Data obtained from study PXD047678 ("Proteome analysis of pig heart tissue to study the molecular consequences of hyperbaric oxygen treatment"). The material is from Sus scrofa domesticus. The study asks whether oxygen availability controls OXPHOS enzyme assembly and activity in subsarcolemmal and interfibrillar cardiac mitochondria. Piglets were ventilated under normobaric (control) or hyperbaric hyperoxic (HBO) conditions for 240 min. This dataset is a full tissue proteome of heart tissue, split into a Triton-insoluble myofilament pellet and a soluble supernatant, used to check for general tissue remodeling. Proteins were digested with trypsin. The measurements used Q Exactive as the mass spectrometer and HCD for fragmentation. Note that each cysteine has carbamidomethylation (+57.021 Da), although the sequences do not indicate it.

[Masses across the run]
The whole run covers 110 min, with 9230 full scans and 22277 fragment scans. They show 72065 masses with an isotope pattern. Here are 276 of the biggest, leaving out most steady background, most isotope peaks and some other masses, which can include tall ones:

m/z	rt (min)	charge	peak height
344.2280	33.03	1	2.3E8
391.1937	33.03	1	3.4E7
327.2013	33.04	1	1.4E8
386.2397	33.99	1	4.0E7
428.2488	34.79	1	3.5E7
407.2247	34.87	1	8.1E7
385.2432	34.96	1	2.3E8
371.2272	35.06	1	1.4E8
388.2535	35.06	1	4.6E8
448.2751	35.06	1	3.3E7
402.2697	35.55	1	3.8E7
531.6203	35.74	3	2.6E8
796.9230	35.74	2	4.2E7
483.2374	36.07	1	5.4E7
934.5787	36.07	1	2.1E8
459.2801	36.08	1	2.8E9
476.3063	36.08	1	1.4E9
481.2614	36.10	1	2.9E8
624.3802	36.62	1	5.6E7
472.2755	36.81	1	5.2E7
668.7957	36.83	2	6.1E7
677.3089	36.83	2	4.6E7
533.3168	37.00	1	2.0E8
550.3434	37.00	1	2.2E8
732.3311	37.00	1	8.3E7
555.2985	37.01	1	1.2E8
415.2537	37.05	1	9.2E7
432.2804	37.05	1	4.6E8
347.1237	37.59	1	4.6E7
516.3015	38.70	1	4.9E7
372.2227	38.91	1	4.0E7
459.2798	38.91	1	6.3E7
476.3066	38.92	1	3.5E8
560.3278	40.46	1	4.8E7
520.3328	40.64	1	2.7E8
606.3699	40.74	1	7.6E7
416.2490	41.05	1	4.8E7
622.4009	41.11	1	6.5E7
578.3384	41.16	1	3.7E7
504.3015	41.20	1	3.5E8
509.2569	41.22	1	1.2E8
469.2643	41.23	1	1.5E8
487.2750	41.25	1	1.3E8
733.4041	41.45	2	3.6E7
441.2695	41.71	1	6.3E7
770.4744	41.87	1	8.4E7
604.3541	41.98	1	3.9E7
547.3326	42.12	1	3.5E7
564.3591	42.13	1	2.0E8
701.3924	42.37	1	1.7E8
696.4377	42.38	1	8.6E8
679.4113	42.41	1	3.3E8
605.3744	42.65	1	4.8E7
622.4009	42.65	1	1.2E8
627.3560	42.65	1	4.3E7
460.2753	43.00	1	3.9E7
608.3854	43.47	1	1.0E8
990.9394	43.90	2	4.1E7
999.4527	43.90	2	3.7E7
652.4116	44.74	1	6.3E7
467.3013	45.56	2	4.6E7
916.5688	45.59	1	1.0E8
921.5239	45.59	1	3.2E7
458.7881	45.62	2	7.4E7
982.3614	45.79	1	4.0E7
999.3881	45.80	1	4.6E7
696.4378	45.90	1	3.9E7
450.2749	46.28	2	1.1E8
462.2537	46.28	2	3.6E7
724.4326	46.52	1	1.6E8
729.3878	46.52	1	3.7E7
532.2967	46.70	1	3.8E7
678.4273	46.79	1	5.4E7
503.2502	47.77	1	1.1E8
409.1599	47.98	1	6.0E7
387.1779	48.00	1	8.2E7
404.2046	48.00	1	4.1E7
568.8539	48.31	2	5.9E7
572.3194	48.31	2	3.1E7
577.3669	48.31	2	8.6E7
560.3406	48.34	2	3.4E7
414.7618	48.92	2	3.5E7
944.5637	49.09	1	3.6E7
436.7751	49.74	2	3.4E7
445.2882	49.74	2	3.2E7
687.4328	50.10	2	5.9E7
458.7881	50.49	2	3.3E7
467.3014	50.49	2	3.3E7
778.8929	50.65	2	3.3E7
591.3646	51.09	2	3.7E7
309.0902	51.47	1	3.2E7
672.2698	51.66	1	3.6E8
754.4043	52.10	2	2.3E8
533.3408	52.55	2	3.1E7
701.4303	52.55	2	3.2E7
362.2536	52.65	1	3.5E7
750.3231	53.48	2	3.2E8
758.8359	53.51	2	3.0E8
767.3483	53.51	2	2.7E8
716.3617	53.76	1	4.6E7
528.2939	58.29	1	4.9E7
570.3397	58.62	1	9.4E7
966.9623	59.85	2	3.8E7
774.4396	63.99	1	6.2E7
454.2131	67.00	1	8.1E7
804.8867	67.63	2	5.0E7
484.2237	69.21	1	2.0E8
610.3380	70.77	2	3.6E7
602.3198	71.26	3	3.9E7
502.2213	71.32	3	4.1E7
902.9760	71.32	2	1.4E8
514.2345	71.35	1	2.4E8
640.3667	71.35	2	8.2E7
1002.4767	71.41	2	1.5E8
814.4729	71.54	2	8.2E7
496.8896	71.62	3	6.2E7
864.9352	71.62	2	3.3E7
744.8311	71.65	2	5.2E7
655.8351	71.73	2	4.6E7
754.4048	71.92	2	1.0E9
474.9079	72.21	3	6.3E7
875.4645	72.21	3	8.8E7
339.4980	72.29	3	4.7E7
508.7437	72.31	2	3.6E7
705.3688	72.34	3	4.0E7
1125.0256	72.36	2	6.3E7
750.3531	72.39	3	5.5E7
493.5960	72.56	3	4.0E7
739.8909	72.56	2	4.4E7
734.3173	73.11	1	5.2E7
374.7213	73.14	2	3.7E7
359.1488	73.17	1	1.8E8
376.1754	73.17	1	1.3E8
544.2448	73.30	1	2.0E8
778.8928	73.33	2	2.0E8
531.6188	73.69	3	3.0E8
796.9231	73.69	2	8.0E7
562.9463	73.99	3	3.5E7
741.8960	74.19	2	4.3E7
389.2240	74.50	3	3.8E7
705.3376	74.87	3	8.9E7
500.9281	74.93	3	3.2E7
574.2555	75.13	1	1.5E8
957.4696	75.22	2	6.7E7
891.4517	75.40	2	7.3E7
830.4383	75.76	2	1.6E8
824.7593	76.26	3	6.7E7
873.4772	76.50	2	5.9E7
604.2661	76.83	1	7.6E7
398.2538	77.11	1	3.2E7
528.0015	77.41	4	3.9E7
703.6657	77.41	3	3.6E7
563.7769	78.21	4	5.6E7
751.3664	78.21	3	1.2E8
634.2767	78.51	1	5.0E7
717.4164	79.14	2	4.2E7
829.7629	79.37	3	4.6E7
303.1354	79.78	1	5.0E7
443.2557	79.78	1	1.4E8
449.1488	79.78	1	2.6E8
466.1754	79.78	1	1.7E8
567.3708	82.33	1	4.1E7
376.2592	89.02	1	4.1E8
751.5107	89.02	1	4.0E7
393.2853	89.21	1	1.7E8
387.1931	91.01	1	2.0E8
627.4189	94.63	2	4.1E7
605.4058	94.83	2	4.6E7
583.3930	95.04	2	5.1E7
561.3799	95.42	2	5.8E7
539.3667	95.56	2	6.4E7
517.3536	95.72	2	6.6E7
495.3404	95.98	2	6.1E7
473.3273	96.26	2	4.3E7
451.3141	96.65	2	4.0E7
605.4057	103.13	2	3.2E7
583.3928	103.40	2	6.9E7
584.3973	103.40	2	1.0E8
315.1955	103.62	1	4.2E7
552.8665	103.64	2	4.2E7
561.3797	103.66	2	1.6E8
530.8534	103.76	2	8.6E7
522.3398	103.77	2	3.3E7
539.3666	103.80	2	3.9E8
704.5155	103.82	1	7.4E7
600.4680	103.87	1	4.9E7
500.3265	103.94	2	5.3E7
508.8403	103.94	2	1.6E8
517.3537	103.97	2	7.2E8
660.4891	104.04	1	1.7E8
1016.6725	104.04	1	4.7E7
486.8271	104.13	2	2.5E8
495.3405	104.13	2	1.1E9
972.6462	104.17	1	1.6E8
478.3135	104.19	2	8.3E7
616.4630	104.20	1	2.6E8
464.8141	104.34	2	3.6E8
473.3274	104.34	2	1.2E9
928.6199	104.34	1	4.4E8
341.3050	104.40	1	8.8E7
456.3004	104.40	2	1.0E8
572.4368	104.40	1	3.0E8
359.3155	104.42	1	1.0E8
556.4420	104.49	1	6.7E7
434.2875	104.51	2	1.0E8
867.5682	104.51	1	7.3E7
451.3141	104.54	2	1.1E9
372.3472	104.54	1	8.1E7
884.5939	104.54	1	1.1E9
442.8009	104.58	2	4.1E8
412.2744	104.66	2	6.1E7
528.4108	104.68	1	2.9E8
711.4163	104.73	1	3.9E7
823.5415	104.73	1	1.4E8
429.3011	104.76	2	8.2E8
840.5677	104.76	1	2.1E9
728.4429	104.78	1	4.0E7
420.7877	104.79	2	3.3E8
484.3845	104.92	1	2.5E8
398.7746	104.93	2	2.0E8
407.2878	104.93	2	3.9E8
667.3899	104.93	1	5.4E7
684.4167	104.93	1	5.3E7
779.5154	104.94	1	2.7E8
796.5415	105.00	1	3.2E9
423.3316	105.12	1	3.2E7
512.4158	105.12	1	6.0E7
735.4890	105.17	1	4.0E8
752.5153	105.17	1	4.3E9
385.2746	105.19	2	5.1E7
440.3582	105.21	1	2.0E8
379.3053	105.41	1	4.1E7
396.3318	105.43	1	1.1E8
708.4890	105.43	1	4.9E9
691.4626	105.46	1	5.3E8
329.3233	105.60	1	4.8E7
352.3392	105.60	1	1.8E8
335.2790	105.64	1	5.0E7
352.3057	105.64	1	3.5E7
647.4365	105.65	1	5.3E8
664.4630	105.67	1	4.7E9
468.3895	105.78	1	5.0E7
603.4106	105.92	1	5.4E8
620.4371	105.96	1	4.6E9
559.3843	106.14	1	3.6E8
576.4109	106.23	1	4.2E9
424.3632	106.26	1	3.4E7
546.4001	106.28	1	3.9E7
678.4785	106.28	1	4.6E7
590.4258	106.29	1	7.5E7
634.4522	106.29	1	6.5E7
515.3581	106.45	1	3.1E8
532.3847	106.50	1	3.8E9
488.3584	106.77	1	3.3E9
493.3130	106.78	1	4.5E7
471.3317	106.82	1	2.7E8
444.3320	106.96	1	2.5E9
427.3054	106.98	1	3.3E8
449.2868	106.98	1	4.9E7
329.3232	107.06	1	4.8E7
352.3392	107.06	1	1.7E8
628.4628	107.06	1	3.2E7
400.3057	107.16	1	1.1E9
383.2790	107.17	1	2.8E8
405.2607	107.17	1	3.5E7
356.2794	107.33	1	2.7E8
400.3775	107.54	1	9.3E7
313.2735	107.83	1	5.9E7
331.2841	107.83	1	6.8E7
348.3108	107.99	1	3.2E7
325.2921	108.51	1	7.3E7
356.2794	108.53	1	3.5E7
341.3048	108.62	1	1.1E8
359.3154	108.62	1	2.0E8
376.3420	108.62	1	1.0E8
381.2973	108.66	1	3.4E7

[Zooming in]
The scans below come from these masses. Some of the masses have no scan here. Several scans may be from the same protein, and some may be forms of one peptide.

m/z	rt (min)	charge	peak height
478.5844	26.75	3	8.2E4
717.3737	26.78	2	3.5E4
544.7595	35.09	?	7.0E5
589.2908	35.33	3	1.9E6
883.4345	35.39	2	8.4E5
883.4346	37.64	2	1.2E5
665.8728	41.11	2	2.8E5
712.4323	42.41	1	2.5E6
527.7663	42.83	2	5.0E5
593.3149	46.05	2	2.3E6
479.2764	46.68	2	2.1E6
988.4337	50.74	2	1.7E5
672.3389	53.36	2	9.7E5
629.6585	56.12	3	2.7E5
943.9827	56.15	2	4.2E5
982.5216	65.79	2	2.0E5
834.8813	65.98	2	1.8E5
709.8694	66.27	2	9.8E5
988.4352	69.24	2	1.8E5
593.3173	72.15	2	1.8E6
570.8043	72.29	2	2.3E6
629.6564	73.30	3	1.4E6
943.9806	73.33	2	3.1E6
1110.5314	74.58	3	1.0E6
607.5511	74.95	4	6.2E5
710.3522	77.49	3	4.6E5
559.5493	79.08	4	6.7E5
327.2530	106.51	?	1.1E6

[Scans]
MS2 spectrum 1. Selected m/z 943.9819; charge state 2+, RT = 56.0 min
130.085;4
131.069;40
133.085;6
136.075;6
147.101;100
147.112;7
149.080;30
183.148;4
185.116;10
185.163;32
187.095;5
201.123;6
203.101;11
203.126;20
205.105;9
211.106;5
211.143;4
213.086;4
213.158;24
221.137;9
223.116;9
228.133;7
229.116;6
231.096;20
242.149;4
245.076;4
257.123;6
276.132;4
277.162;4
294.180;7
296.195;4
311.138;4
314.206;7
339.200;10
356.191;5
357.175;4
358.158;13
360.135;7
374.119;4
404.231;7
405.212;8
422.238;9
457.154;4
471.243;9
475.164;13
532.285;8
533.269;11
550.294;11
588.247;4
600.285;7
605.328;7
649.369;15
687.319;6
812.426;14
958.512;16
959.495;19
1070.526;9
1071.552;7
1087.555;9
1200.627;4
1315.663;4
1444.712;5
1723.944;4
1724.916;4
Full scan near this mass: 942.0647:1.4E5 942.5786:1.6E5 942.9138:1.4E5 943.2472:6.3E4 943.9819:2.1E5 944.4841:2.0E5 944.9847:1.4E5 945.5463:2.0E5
Peak assignments:
* 147.11 = y1 +K
* 294.18 = y2 +F
* 422.24 = y3 +Q
* 550.29 = y4 +Q
* 649.37 = y5 +V
* 812.43 = y6 +Y
* 959.50 = y7 +F
* 1087.56 = y8 +Q
* 1200.63 = y9 +I
* 1315.66 = y10 +D
* 1444.71 = y11 +E
* 213.16 = b2 +LV
* 314.21 = b3 +T
* 687.32 = b6 +EED
* 130.09 = y1-17
* 404.23 = y3-18
* 405.21 = y3-17
* 532.29 = y4-18
* 533.27 = y4-17
* 1070.53 = y8-17
* 296.20 = b3-18
* 185.16 = a2
* 356.19 = VQQ internal
* 357.18 = DIQ internal
* 358.16 = EDI internal
* 374.12 = EED internal
* 475.16 = TEED internal
* 136.08 = immonium Y
Interpretation: LVTEEDIQFYVQQFK (0.99)
From: Bifunctional epoxide hydrolase 2 (EPHX2, Q6Q2C2)

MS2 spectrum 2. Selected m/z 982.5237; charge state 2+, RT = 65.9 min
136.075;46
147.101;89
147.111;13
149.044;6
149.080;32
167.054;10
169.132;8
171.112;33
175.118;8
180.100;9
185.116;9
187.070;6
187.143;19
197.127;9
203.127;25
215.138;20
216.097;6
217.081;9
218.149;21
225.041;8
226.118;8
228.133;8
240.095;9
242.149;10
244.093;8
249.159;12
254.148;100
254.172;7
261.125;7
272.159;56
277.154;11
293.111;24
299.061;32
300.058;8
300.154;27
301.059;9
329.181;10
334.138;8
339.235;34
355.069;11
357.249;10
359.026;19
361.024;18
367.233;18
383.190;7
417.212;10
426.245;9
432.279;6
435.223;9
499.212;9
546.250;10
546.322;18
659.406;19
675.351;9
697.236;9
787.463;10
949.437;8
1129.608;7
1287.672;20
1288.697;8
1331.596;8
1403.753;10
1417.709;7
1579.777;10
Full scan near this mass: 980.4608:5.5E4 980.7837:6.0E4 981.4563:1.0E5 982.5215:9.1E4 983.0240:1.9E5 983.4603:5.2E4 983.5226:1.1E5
Peak assignments:
* 147.11 = y1 +K
* 218.15 = y2 +A
* 432.28 = y4 +TI
* 546.32 = y5 +N
* 659.41 = y6 +L
* 787.46 = y7 +Q
* 1129.61 = y10 +S[Formyl]NI
* 1287.67 = y12 +GT
* 1579.78 = y14 +YE
* 171.11 = b2 +IG
* 272.16 = b3 +T
* 254.15 = b3-18
* 367.23 = b4-18
* 329.18 = LNT internal
* 435.22 = GTIY internal
* 136.08 = immonium Y
Interpretation: IGTIYEGTS[Formyl]NIQLNTIAK (0.80); none of these (0.20)
From: Short/branched chain specific acyl-CoA dehydrogenase, mitochondrial (ACADSB, A0A4X1SF08), if the peptide is right

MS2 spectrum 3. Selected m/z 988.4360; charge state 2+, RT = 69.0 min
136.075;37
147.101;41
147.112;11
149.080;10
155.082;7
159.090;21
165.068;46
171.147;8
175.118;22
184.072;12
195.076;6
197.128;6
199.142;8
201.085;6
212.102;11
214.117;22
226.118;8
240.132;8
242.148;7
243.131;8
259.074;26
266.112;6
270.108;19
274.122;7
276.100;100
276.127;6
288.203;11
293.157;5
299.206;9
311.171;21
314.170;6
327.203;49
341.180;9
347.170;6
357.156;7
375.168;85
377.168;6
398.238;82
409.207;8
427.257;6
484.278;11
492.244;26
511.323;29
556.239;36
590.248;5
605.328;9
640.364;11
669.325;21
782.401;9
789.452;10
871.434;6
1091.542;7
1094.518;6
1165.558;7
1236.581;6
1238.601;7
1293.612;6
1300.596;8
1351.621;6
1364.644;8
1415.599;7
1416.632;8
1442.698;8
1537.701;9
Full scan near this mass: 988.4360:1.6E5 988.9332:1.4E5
Peak assignments:
* 147.11 = y1 +K
* 409.21 = y3 +FD
* 556.24 = y4 +M[Oxidation]
* 669.33 = y5 +I
* 782.40 = y6 +L
* 1300.60 = y11
* 1415.60 = y12 +D
* 276.10 = b2 +M[Oxidation]Q
* 375.17 = b3 +V
* 492.24 = y4-64
* 605.33 = y5-64
* 1236.58 = y11-64
* 212.10 = b2-64
* 259.07 = b2-17
* 311.17 = b3-64
* 357.16 = b3-18
* 347.17 = a3
* 314.17 = EAL internal
* 159.09 = immonium W
Interpretation: M[Oxidation]QVWDACSEALIM[Oxidation]FDK (0.99)
From: Ubiquinone biosynthesis monooxygenase COQ6, mitochondrial (COQ6, A0A4X1TJ42)

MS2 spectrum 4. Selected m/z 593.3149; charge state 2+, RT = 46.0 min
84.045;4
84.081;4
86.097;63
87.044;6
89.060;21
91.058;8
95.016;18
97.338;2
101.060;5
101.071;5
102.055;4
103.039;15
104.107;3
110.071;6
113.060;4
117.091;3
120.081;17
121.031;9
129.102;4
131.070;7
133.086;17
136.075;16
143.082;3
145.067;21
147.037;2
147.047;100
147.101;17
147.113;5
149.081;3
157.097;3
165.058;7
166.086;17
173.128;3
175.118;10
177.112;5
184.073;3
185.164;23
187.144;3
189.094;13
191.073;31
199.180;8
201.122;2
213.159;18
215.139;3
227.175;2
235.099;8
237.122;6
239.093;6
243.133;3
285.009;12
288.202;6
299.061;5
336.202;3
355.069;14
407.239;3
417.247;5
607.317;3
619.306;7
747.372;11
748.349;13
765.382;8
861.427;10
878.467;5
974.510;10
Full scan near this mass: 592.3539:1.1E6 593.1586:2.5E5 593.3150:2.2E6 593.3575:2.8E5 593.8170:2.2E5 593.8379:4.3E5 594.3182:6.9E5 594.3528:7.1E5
Peak assignments:
* 166.09 = y1 +F
* 237.12 = y2 +A
* 336.20 = b3 +VVH
* 407.24 = b4 +A
* 607.32 = b6 +AE
* 765.38 = b8 +SA
* 878.47 = b9 +L
* 747.37 = b8-18
* 84.05 = immonium E-18
* 86.10 = immonium L/I
* 102.06 = immonium E
* 110.07 = immonium H
* 120.08 = immonium F
Interpretation: VVHAAESALAAF (0.90)
From: Alpha-2-HS-glycoprotein (AHSG, P29700)

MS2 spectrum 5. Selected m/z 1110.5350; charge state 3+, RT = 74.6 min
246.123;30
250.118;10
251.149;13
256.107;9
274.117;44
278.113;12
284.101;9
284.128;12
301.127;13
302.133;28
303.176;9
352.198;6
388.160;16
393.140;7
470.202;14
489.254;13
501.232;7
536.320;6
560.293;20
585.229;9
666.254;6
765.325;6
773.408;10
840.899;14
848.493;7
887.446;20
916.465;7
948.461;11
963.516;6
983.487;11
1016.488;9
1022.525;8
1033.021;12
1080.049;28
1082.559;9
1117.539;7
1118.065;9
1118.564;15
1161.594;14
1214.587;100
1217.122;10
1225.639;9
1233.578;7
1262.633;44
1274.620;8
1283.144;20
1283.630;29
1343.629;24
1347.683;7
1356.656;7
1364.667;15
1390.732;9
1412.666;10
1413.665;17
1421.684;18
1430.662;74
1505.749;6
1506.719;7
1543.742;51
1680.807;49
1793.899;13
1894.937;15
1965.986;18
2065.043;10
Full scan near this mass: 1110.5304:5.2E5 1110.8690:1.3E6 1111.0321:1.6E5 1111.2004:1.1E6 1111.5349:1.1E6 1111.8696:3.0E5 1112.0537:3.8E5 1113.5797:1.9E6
Peak assignments:
* 303.18 = y2 +QR
* 489.25 = y3 +W
* 560.29 = y4 +A
* 773.41 = y6 +NV
* 887.45 = y7 +N
* 1016.49 = y8 +E
* 1117.54 = y9 +T
* 1214.59 = y10 +P
* 1343.63 = y11 +E
* 1430.66 = y12 +S
* 1543.74 = y13 +L
* 1680.81 = y14 +H
* 840.90 = y14^2+
* 1793.90 = y15 +L
* 1894.94 = y16 +T
* 1965.99 = y17 +A
* 983.49 = y17^2+
* 2065.04 = y18 +V
* 1033.02 = y18^2+
* 1082.56 = y19^2+ +V
* 1118.07 = y20^2+ +A
* 1161.59 = y21^2+ +S
* 1225.64 = y22^2+ +Q
* 1283.14 = y23^2+ +D
* 1364.67 = y24^2+ +Y
* 1421.68 = y25^2+ +N
* 302.13 = b3 +DVS
* 765.33 = b6 +WNY
* 1412.67 = y12-18
* 1217.12 = y22-17^2+
* 1274.62 = y23-17^2+
* 284.13 = b3-18
* 470.20 = b4-18
* 585.23 = b5-17
* 246.12 = SW-28 internal
* 250.12 = NY-28 internal
* 251.15 = LH internal
* 256.11 = SW-18 internal
* 274.12 = SW internal
* 278.11 = NY internal
* 301.13 = WN internal
* 352.20 = TLH internal
* 388.16 = SWN internal
* 393.14 = NYD internal
* 1118.56 = y20^2+ isotope
Interpretation: DVSWNYDQSAVVATLHLSEPTENNVAWQR (0.99)
From: Ubiquinone biosynthesis monooxygenase COQ6, mitochondrial (COQ6, A0A4X1TJ42)

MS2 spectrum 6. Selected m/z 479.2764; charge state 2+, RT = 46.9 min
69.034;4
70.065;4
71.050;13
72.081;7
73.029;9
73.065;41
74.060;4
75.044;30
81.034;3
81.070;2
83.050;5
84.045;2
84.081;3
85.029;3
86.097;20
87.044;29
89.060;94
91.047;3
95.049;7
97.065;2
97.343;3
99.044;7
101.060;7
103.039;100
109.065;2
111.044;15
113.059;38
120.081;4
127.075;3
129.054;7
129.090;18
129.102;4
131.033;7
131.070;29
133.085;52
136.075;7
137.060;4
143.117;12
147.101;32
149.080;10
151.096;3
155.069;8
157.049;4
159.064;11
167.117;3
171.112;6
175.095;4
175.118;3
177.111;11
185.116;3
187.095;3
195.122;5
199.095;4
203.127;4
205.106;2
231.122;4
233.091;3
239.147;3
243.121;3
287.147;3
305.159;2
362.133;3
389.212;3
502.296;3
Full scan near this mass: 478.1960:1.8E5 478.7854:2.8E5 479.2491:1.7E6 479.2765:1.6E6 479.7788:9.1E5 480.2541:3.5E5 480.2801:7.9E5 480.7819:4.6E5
Peak assignments: -
Interpretation: no peptide assigned

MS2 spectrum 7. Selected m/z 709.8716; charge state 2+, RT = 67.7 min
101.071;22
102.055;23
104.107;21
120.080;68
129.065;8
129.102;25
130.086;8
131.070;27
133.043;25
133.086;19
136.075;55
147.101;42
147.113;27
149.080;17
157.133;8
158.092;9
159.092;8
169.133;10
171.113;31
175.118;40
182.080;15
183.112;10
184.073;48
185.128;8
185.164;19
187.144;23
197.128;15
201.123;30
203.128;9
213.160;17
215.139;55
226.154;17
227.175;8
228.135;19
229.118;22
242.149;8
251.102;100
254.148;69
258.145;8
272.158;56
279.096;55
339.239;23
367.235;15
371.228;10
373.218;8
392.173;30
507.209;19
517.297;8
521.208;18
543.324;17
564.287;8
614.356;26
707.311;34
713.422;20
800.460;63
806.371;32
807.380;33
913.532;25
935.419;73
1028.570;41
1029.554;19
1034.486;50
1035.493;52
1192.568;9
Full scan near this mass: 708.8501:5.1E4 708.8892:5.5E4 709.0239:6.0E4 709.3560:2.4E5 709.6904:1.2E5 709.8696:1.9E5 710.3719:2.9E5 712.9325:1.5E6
Peak assignments:
* 175.12 = y1 +R
* 392.17 = y3 +CG
* 521.21 = y4 +E
* 707.31 = y6 +SV
* 806.37 = y7 +V
* 935.42 = y8 +E
* 1034.49 = y9 +V
* 171.11 = b2 +LG
* 272.16 = b3 +T
* 158.09 = y1-17
* 254.15 = b3-18
* 367.24 = b4-18
* 371.23 = GTLV internal
* 102.06 = immonium E
* 133.04 = immonium C(cam)
* 807.38 = y7 isotope
* 1035.49 = y9 isotope
Interpretation: LGTLVEVSVECGR (0.99)
From: Inactive ADP-ribosyltransferase ARH2 (ADPRHL1, A0A4X1U197)

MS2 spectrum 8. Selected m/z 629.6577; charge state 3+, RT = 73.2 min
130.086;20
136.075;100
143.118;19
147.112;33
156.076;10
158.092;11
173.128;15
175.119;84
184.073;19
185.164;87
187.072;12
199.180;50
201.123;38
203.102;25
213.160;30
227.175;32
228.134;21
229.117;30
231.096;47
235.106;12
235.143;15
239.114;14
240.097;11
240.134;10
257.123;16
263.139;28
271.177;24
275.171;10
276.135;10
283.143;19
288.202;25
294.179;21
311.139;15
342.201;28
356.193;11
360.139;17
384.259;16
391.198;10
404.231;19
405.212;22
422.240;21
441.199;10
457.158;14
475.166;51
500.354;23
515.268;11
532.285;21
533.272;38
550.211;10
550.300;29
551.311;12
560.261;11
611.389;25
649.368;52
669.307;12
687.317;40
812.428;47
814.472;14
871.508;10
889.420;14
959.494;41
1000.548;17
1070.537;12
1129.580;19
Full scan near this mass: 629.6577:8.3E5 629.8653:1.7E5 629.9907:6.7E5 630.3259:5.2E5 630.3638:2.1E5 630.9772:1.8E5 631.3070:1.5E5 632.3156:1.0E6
The same neutral mass as scan 1, at another charge, but 17 min later. The peaks in common include that scan's b6, y1, y2, y3, y4, y5, y6 and y7.
Peak assignments:
* 147.11 = y1 +K
* 294.18 = y2 +F
* 422.24 = y3 +Q
* 550.30 = y4 +Q
* 649.37 = y5 +V
* 812.43 = y6 +Y
* 959.49 = y7 +F
* 213.16 = b2 +LV
* 687.32 = b6
* 130.09 = y1-17
* 404.23 = y3-18
* 405.21 = y3-17
* 532.29 = y4-18
* 533.27 = y4-17
* 1070.54 = y8-17
* 669.31 = b6-18
* 185.16 = a2
* 356.19 = VQQ internal
* 360.14 = TEE internal
* 391.20 = YVQ internal
* 475.17 = TEED internal
* 136.08 = immonium Y
Interpretation: LVTEEDIQFYVQQFK (0.99)
From: Bifunctional epoxide hydrolase 2 (EPHX2, Q6Q2C2)

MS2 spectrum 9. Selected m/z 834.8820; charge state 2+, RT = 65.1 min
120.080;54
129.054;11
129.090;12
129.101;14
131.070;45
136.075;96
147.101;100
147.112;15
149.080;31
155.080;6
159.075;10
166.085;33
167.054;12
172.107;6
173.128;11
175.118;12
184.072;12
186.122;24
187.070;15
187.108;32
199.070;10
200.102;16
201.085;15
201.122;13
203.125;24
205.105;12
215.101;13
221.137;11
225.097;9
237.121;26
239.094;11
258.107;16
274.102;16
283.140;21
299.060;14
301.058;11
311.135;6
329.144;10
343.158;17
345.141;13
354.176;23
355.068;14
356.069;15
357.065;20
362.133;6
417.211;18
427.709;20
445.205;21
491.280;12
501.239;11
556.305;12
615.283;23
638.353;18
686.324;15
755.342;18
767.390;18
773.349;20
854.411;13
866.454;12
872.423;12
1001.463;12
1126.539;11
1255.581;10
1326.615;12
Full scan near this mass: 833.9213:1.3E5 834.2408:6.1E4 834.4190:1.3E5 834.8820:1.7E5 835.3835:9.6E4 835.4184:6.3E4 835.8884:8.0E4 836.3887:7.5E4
Peak assignments:
* 166.09 = y1 +F
* 237.12 = y2 +A
* 225.10 = b2 +HS
* 615.28 = b6
* 686.32 = b7 +A
* 773.35 = b8 +S
* 872.42 = b9 +V
* 1001.46 = b10 +E
* 501.24 = b10^2+
* 755.34 = b8-18
* 854.41 = b9-18
* 427.71 = b9-18^2+
* 258.11 = GEA internal
* 274.10 = SGE internal
* 345.14 = ASGE internal
* 120.08 = immonium F
Interpretation: HSFSGVASVESASGEAF (0.99)
From: Alpha-2-HS-glycoprotein (AHSG, P29700)

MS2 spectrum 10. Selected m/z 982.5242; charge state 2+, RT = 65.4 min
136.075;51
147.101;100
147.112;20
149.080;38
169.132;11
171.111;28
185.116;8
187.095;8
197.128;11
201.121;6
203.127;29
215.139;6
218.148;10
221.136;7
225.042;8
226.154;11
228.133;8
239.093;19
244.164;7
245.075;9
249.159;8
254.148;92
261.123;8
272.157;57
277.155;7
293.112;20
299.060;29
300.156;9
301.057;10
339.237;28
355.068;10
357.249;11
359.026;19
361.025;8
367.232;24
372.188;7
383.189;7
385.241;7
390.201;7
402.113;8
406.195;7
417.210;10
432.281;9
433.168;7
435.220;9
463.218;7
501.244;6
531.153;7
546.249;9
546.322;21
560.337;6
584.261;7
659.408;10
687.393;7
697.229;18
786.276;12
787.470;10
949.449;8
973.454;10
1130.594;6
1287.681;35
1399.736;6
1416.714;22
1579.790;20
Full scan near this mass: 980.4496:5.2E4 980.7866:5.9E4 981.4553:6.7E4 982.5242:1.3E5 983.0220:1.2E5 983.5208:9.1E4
Peak assignments:
* 147.11 = y1 +K
* 218.15 = y2 +A
* 432.28 = y4 +TI
* 546.32 = y5 +N
* 659.41 = y6 +L
* 787.47 = y7 +Q
* 1287.68 = y12
* 1416.71 = y13 +E
* 1579.79 = y14 +Y
* 171.11 = b2 +IG
* 272.16 = b3 +T
* 385.24 = b4 +I
* 201.12 = y2-17
* 254.15 = b3-18
* 367.23 = b4-18
* 244.16 = a3
* 357.25 = a4
* 197.13 = TI-18 internal
* 215.14 = TI internal
* 228.13 = NI internal
* 249.16 = IY-28 internal
* 277.16 = IY internal
* 293.11 = YE internal
* 406.20 = IYE internal
* 435.22 = GTIY internal
* 463.22 = IYEG internal
* 136.08 = immonium Y
Interpretation: IGTIYEGTS[Formyl]NIQLNTIAK (0.60); IGTIYEGT[Formyl]SNIQLNTIAK (0.30); none of these (0.10)
From: Short/branched chain specific acyl-CoA dehydrogenase, mitochondrial (ACADSB, A0A4X1SF08)

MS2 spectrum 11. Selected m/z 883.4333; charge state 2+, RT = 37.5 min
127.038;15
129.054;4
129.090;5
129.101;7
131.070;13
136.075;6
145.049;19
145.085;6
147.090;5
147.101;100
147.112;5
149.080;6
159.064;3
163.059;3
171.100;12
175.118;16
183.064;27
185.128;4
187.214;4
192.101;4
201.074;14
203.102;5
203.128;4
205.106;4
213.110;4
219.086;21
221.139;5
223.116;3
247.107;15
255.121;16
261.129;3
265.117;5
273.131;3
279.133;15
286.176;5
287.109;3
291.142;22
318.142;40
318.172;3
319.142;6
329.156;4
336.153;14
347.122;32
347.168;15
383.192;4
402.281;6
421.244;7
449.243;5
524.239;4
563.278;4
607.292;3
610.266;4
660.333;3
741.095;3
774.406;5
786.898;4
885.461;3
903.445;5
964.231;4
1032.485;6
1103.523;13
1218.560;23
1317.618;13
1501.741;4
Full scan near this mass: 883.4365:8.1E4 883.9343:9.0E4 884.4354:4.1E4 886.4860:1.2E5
Peak assignments:
* 175.12 = y1 +R
* 402.28 = y3 +VK
* 774.41 = y6 +QED
* 903.45 = y7 +E
* 1032.49 = y8 +E
* 1103.52 = y9 +A
* 1218.56 = y10 +D
* 1317.62 = y11 +V
* 1501.74 = y13 +AL
* 265.12 = b2 +YT
* 336.15 = b3 +A
* 449.24 = b4 +L
* 247.11 = b2-18
* 318.14 = b3-18
* 421.24 = a4
* 286.18 = TAL internal
* 136.08 = immonium Y
Interpretation: YTALVDAEEQEDVKR (0.99)
From: ATP synthase peripheral stalk subunit d, mitochondrial (ATP5PD, A0A8D0MU98)

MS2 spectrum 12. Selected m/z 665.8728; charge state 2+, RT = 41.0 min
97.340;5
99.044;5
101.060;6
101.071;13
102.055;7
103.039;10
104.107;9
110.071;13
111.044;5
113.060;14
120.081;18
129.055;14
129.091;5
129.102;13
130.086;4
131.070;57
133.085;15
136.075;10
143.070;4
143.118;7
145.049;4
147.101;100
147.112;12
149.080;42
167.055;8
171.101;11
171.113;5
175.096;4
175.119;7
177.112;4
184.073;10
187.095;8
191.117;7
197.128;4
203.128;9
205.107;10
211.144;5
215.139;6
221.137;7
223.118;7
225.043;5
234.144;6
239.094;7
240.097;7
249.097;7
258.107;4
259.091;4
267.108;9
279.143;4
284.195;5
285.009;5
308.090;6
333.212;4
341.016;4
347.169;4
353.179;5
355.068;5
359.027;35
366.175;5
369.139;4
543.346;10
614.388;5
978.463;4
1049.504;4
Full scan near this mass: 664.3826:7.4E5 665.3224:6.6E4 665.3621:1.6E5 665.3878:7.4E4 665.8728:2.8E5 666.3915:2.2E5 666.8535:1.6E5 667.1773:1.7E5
Peak assignments:
* 147.11 = y1 +K
* 234.14 = y2 +S
* 333.21 = y3 +V
* 543.35 = y5 +PL
* 614.39 = y6 +A
* 347.17 = b3 +FAQ
* 129.10 = y1-18
* 130.09 = y1-17
* 191.12 = a2
* 101.07 = immonium Q
* 102.06 = immonium E
* 120.08 = immonium F
Interpretation: FAQEQIAPLVSK (0.90)
From: Short/branched chain specific acyl-CoA dehydrogenase, mitochondrial (ACADSB, A0A4X1SF08)

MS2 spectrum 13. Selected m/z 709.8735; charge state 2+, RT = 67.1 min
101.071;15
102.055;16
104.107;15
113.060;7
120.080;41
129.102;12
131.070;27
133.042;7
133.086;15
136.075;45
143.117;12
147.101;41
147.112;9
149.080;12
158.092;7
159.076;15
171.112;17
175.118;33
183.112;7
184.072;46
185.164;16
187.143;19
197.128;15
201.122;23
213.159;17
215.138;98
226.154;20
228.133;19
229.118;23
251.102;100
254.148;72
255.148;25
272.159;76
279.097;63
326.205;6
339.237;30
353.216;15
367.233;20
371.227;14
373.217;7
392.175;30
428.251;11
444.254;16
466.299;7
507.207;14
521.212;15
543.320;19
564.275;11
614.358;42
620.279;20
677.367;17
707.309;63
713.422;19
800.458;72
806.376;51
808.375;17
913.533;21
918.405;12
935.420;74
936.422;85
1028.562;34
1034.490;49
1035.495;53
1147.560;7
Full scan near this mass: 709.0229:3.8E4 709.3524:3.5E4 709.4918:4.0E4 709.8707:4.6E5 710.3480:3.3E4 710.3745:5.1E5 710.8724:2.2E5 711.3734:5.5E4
The same precursor as scan 7. Recurring here: that scan's b3, y1, y3, y4, y6, y7, y8 and y9.
Peak assignments:
* 175.12 = y1 +R
* 392.18 = y3 +CG
* 521.21 = y4 +E
* 620.28 = y5 +V
* 707.31 = y6 +S
* 806.38 = y7 +V
* 935.42 = y8 +E
* 1034.49 = y9 +V
* 1147.56 = y10 +L
* 171.11 = b2 +LG
* 272.16 = b3 +T
* 158.09 = y1-17
* 918.41 = y8-17
* 254.15 = b3-18
* 367.23 = b4-18
* 466.30 = b5-18
* 143.12 = a2
* 371.23 = GTLV internal
* 102.06 = immonium E
* 133.04 = immonium C(cam)
* 936.42 = y8 isotope
* 1035.50 = y9 isotope
Interpretation: LGTLVEVSVECGR (0.90)
From: Inactive ADP-ribosyltransferase ARH2 (ADPRHL1, A0A4X1U197)

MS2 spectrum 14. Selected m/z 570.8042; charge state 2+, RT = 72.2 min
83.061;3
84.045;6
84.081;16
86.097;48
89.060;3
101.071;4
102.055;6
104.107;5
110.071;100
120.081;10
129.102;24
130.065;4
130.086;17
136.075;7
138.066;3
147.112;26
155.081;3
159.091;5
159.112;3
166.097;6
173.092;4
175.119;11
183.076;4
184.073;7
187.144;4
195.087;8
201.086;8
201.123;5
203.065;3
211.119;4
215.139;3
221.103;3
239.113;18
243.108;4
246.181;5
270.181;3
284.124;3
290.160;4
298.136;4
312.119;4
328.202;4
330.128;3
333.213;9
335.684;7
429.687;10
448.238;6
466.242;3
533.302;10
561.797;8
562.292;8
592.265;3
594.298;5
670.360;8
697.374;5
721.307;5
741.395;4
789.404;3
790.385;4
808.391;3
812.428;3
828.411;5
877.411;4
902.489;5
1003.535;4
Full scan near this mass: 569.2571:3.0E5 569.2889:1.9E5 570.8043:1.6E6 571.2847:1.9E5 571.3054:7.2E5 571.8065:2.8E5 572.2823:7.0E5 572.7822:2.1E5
Peak assignments:
* 147.11 = y1 +K
* 246.18 = y2 +V
* 333.21 = y3 +S
* 448.24 = y4 +D
* 789.40 = y7 +NQV
* 902.49 = y8 +L
* 1003.54 = y9 +T
* 239.11 = b2 +HT
* 466.24 = b4 +LN
* 594.30 = b5 +Q
* 808.39 = b7 +VD
* 129.10 = y1-18
* 130.09 = y1-17
* 221.10 = b2-18
* 790.39 = b7-18
* 877.41 = b8-18
* 211.12 = a2
* 561.80 = prec-18^2+
* 562.29 = prec-17^2+
* 187.14 = TL-28 internal
* 203.07 = DS internal
* 215.14 = TL internal
* 243.11 = NQ internal
* 84.05 = immonium Q-17
* 84.08 = immonium K-17
* 86.10 = immonium L/I
* 101.07 = immonium Q
* 110.07 = immonium H
Interpretation: HTLNQVDSVK (0.99)
From: Alpha-2-HS-glycoprotein (AHSG, P29700)

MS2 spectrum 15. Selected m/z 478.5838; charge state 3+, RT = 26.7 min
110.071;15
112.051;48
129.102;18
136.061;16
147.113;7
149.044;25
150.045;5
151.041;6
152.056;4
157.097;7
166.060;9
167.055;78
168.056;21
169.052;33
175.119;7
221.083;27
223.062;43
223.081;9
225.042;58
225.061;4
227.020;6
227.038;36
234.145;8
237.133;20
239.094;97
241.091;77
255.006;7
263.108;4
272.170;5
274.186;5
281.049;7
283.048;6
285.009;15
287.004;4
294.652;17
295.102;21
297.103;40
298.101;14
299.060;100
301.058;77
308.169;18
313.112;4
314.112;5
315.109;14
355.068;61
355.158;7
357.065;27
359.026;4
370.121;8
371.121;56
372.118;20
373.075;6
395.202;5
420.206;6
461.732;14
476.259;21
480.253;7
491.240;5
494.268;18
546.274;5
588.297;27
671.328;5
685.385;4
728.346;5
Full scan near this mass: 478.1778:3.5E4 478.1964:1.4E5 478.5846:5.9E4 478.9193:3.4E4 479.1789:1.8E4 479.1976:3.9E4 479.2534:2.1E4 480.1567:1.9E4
Peak assignments:
* 147.11 = y1 +K
* 234.15 = y2 +S
* 420.21 = y4 +GE
* 491.24 = y5 +A
* 588.30 = y6 +P
* 294.65 = y6^2+
* 237.13 = b2 +VH
* 308.17 = b3 +A
* 494.27 = b5 +VS
* 129.10 = y1-18
* 671.33 = y7-18
* 728.35 = y8-18
* 461.73 = y10-18^2+
* 476.26 = b5-18
* 110.07 = immonium H
Interpretation: VHAVSPPGTPAGESK (0.90)
From: 14 kDa phosphohistidine phosphatase (PHPT1, P59083)

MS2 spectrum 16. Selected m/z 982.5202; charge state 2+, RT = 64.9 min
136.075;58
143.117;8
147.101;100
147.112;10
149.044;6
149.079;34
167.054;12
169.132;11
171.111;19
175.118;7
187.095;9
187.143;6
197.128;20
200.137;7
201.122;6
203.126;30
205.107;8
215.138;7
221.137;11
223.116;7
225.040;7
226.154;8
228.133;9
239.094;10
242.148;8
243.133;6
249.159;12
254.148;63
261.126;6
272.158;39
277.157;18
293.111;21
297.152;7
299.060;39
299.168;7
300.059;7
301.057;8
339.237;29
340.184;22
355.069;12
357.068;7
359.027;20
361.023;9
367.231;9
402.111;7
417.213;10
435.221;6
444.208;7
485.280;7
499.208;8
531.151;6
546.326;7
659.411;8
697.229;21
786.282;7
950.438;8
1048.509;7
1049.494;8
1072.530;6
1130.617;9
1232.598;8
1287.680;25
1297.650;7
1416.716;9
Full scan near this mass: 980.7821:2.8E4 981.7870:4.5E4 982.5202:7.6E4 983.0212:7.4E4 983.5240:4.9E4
Peak assignments:
* 147.11 = y1 +K
* 546.33 = y5
* 659.41 = y6 +L
* 1287.68 = y12
* 1416.72 = y13 +E
* 171.11 = b2 +IG
* 272.16 = b3 +T
* 950.44 = b9
* 200.14 = y2-18
* 201.12 = y2-17
* 254.15 = b3-18
* 367.23 = b4-18
* 143.12 = a2
* 435.22 = GTIY internal
* 444.21 = TS[Formyl]NI internal
* 136.08 = immonium Y
Interpretation: IGTIYEGTS[Formyl]NIQLNTIAK (0.25); IGTIYEGT[Formyl]SNIQLNTIAK (0.15); none of these (0.60)
From: Short/branched chain specific acyl-CoA dehydrogenase, mitochondrial (ACADSB, A0A4X1SF08), if the peptide is right

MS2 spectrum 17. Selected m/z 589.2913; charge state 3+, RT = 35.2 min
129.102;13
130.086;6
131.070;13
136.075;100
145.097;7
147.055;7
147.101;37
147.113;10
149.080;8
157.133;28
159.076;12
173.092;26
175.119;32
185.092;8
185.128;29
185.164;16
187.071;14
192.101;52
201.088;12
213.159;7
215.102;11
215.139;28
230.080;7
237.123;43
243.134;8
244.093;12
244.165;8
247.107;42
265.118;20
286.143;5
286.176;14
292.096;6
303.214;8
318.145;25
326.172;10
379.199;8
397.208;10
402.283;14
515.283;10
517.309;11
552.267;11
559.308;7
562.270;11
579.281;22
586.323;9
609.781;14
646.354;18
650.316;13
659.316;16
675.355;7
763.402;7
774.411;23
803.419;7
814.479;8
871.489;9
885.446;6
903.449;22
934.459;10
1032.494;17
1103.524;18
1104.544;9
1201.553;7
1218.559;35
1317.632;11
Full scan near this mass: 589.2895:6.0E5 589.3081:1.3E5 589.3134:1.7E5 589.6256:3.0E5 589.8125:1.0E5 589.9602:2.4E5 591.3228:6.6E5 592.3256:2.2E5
Same neutral mass as scan 11, in a different charge state, but 2 min earlier. Recurring here: that scan's y1, y3, y6, y7, y8, y9, y10 and y11.
Peak assignments:
* 175.12 = y1 +R
* 303.21 = y2 +K
* 402.28 = y3 +V
* 517.31 = y4 +D
* 646.35 = y5 +E
* 774.41 = y6 +Q
* 903.45 = y7 +E
* 1032.49 = y8 +E
* 1103.52 = y9 +A
* 552.27 = y9^2+
* 1218.56 = y10 +D
* 609.78 = y10^2+
* 1317.63 = y11 +V
* 659.32 = y11^2+
* 265.12 = b2 +YT
* 379.20 = y6-17^2+
* 885.45 = y7-18
* 650.32 = y11-18^2+
* 247.11 = b2-18
* 318.15 = b3-18
* 237.12 = a2
* 145.10 = TA-28 internal
* 157.13 = AL-28 internal
* 159.08 = DA-28 internal
* 173.09 = TA internal
* 185.13 = AL internal
* 185.16 = LV-28 internal
* 187.07 = DA internal
* 201.09 = AE internal
* 213.16 = LV internal
* 215.10 = VD internal
* 286.18 = TAL internal
* 136.08 = immonium Y
Interpretation: YTALVDAEEQEDVKR (0.99)
From: ATP synthase peripheral stalk subunit d, mitochondrial (ATP5PD, A0A8D0MU98)

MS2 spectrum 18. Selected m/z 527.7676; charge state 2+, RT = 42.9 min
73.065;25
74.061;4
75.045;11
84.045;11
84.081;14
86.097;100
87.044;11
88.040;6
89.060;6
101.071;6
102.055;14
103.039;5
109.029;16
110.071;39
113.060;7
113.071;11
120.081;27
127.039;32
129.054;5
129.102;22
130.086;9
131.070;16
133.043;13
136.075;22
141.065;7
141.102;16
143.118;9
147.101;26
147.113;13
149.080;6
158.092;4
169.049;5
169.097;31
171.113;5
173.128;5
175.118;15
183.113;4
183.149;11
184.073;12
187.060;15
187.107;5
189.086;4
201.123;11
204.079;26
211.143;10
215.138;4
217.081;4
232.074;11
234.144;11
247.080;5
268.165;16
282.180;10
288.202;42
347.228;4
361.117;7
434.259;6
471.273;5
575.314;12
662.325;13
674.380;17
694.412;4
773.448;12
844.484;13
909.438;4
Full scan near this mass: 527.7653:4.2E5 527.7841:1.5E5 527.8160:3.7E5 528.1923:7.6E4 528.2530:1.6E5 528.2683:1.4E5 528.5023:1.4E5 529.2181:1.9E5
Peak assignments:
* 147.11 = y1 +K
* 234.14 = y2 +S
* 347.23 = y3 +L
* 434.26 = y4 +S
* 694.41 = y6 +FL
* 232.07 = b2 +CA
* 361.12 = b3 +E
* 129.10 = y1-18
* 130.09 = y1-17
* 133.04 = a1
* 204.08 = a2
* 84.05 = immonium E-18
* 84.08 = immonium K-17
* 86.10 = immonium L/I
* 102.06 = immonium E
* 120.08 = immonium F
Interpretation: CAEFLSLSK (0.99)
From: ATP synthase peripheral stalk subunit d, mitochondrial (ATP5PD, A0A8D0MU98)
Likely also present: LPAVVTADLR [z=2] - y1 175.12, b2 211.14, b3 282.18, y2 288.20, y5 575.31, y6 674.38, y7 773.45, y8 844.48

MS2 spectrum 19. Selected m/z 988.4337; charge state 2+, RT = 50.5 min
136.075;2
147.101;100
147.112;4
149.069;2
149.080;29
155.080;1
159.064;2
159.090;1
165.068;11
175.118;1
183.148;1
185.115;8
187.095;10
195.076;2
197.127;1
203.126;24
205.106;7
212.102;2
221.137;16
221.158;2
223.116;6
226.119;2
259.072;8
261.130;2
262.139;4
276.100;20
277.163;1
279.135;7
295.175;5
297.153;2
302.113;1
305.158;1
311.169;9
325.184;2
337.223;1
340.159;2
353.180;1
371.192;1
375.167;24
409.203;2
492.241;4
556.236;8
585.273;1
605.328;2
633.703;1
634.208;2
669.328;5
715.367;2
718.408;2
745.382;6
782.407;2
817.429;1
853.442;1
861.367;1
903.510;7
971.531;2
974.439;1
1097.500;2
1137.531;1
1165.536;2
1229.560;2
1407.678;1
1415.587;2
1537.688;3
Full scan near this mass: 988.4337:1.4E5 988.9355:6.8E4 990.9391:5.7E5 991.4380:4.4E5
The same precursor as scan 3, but 18 min earlier. Shared peaks include that scan's b2, b3, y1, y3, y4, y5, y6 and y12.
Peak assignments:
* 147.11 = y1 +K
* 262.14 = y2 +D
* 409.20 = y3 +F
* 556.24 = y4 +M[Oxidation]
* 669.33 = y5 +I
* 782.41 = y6 +L
* 853.44 = y7 +A
* 1229.56 = y10 +CSE
* 1415.59 = y12 +DA
* 276.10 = b2 +M[Oxidation]Q
* 375.17 = b3 +V
* 492.24 = y4-64
* 605.33 = y5-64
* 718.41 = y6-64
* 1537.69 = y13-64
* 212.10 = b2-64
* 259.07 = b2-17
* 311.17 = b3-64
* 159.09 = immonium W
Interpretation: M[Oxidation]QVWDACSEALIM[Oxidation]FDK (0.99)
From: Ubiquinone biosynthesis monooxygenase COQ6, mitochondrial (COQ6, A0A4X1TJ42)

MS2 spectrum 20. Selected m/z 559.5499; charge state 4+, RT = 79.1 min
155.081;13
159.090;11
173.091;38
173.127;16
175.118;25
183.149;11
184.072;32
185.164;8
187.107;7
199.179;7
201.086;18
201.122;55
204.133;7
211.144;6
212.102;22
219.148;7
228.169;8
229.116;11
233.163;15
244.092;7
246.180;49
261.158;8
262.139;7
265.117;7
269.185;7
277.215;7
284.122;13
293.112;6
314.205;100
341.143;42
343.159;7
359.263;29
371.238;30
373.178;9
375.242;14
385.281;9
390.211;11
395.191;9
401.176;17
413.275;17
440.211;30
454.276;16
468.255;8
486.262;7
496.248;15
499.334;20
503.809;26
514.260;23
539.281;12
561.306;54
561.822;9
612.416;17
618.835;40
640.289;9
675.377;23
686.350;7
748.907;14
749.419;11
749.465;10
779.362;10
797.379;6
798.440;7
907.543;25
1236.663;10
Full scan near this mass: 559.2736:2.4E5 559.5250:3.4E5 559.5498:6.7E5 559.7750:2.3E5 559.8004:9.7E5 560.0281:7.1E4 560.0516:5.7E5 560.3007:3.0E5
Peak assignments:
* 175.12 = y1 +R
* 371.24 = y3 +PV
* 499.33 = y4 +K
* 612.42 = y5 +L
* 375.24 = y6^2+ +H
* 907.54 = y8 +GT
* 454.28 = y8^2+
* 503.81 = y9^2+ +V
* 1236.66 = y11 +DD
* 618.84 = y11^2+
* 675.38 = y12^2+ +L
* 748.91 = y13^2+ +F
* 798.44 = y14^2+ +V
* 201.09 = b2 +AE
* 640.29 = b6
* 173.09 = a2
* 341.14 = EPN internal
* 343.16 = NEV internal
* 440.21 = PNEV internal
* 539.28 = PNEVV internal
* 686.35 = PNEVVF internal
Interpretation: AEPNEVVFLDDVGTHLKPVR (0.99)
From: Bifunctional epoxide hydrolase 2 (EPHX2, Q6Q2C2)

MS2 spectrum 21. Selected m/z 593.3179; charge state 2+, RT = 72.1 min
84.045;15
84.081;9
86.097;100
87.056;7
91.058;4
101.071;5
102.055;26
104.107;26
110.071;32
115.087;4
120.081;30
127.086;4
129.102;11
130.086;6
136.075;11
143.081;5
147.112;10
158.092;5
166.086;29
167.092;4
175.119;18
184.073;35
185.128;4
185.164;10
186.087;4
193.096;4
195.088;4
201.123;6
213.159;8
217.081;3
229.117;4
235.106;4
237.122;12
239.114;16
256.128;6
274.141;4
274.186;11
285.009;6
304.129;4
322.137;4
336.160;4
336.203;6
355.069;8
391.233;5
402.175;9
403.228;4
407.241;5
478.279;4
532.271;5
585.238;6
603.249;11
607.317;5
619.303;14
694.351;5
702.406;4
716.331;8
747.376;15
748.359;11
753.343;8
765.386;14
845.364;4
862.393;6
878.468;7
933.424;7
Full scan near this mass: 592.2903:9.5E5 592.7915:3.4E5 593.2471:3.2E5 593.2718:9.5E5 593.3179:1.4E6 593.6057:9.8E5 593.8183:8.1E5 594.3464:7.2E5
The same precursor as scan 4, but 26 min later. Recurring here: scan 4's b3, b4, b6, b8, b9, y1 and y2.
Peak assignments:
* 166.09 = y1 +F
* 237.12 = y2 +A
* 336.20 = b3 +VVH
* 407.24 = b4 +A
* 478.28 = b5 +A
* 607.32 = b6 +E
* 694.35 = b7 +S
* 765.39 = b8 +A
* 878.47 = b9 +L
* 747.38 = b8-18
* 84.05 = immonium E-18
* 86.10 = immonium L/I
* 102.06 = immonium E
* 110.07 = immonium H
* 120.08 = immonium F
Interpretation: VVHAAESALAAF (0.99)
From: Alpha-2-HS-glycoprotein (AHSG, P29700)

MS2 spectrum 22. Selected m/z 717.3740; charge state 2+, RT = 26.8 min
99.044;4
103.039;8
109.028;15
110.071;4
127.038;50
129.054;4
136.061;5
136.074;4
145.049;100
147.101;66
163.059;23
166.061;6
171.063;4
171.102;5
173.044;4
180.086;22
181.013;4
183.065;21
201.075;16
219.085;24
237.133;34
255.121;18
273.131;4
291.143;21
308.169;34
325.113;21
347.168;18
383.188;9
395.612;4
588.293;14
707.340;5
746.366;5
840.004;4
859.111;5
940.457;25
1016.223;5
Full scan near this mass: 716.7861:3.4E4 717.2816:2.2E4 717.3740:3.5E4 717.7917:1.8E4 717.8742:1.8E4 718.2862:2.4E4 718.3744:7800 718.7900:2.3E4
Same neutral mass as scan 15, in a different charge state and at about the same time. Shared peaks include scan 15's b2, b3 and y6.
Peak assignments:
* 588.29 = y6
* 746.37 = y8 +GT
* 940.46 = y10 +PP
* 237.13 = b2 +VH
* 308.17 = b3 +A
* 110.07 = immonium H
Interpretation: VHAVSPPGTPAGESK (0.90)
From: 14 kDa phosphohistidine phosphatase (PHPT1, P59083)

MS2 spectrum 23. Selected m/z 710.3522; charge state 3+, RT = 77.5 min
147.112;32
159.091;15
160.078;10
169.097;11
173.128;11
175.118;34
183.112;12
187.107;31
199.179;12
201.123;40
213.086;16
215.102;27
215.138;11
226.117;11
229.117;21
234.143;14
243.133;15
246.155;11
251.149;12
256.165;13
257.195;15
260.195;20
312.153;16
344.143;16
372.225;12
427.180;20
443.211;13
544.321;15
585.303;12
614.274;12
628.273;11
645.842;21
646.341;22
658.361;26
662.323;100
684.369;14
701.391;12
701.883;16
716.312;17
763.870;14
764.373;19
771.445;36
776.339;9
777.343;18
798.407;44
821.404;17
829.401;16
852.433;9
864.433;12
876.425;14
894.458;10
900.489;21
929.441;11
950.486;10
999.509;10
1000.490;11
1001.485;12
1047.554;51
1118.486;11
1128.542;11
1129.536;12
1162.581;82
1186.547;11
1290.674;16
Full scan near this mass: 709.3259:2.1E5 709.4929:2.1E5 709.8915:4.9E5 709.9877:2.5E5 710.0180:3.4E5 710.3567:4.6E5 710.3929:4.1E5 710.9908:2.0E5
Peak assignments:
* 147.11 = y1 +K
* 234.14 = y2 +S
* 716.31 = y6
* 829.40 = y7 +I
* 999.51 = y9 +GI
* 1128.54 = y10 +E
* 585.30 = b5
* 684.37 = b6 +V
* 798.41 = b7 +N
* 929.44 = b8 +M
* 1000.49 = b9 +A
* 1129.54 = b10 +E
* 1186.55 = b11 +G
* 763.87 = y14-17^2+
* 764.37 = y14-17^2+ isotope
* 1001.49 = b9 isotope
Interpretation: ERVEAVNMAEGIIHDTESK with an M+1 precursor (0.98)
From: Stress-70 protein, mitochondrial (HSPA9, A0A287ADJ2)

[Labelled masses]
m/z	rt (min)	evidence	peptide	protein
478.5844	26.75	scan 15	VHAVSPPGTPAGESK	PHPT1
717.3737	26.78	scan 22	VHAVSPPGTPAGESK	PHPT1
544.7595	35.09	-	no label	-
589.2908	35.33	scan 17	YTALVDAEEQEDVKR	ATP5PD
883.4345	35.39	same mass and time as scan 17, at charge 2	YTALVDAEEQEDVKR	ATP5PD
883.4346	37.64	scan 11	YTALVDAEEQEDVKR	ATP5PD
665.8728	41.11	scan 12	FAQEQIAPLVSK	ACADSB
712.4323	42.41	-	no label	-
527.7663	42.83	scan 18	CAEFLSLSK	ATP5PD
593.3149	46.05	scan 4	VVHAAESALAAF	AHSG
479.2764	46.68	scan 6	no label	-
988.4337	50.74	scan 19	M[Oxidation]QVWDACSEALIM[Oxidation]FDK	COQ6
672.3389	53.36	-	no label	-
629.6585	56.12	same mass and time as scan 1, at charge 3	LVTEEDIQFYVQQFK	EPHX2
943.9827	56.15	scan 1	LVTEEDIQFYVQQFK	EPHX2
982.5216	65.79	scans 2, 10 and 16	IGTIYEGTS[Formyl]NIQLNTIAK (uncertain)	ACADSB, if the peptide is right
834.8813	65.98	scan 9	HSFSGVASVESASGEAF	AHSG
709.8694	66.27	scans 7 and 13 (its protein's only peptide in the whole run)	LGTLVEVSVECGR	ADPRHL1 (rests on one peptide)
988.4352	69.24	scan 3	M[Oxidation]QVWDACSEALIM[Oxidation]FDK	COQ6
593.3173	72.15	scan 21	VVHAAESALAAF	AHSG
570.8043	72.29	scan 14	HTLNQVDSVK	AHSG
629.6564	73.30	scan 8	LVTEEDIQFYVQQFK	EPHX2
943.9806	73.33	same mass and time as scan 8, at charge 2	LVTEEDIQFYVQQFK	EPHX2
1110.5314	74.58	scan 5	DVSWNYDQSAVVATLHLSEPTENNVAWQR	COQ6
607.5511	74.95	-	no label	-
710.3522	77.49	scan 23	ERVEAVNMAEGIIHDTESK with an M+1 precursor	HSPA9
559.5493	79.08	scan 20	AEPNEVVFLDDVGTHLKPVR	EPHX2
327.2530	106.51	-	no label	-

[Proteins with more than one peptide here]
- Scans 1, 8 and 20: 2 peptides of Bifunctional epoxide hydrolase 2 (EPHX2, Q6Q2C2). These scans cover residues 175-194 and 441-455 of its 555 residues.
- Scans 3, 5 and 19: 2 peptides of Ubiquinone biosynthesis monooxygenase COQ6, mitochondrial (COQ6, A0A4X1TJ42). These scans cover residues 119-134 and 223-251 of its 469 residues.
- Scans 4, 9, 14 and 21: 3 peptides of Alpha-2-HS-glycoprotein (AHSG, P29700). These scans cover residues 55-64, 157-168 and 311-327 of its 362 residues.
- Scans 10 and 12: 2 peptides of Short/branched chain specific acyl-CoA dehydrogenase, mitochondrial (ACADSB, A0A4X1SF08). These scans cover residues 111-122 and 449-466 of its 472 residues. Scans 2 and 16 may belong here too.
- Scans 11, 17 and 18: 2 peptides of ATP synthase peripheral stalk subunit d, mitochondrial (ATP5PD, A0A8D0MU98). These scans cover residues 96-119 of its 171 residues.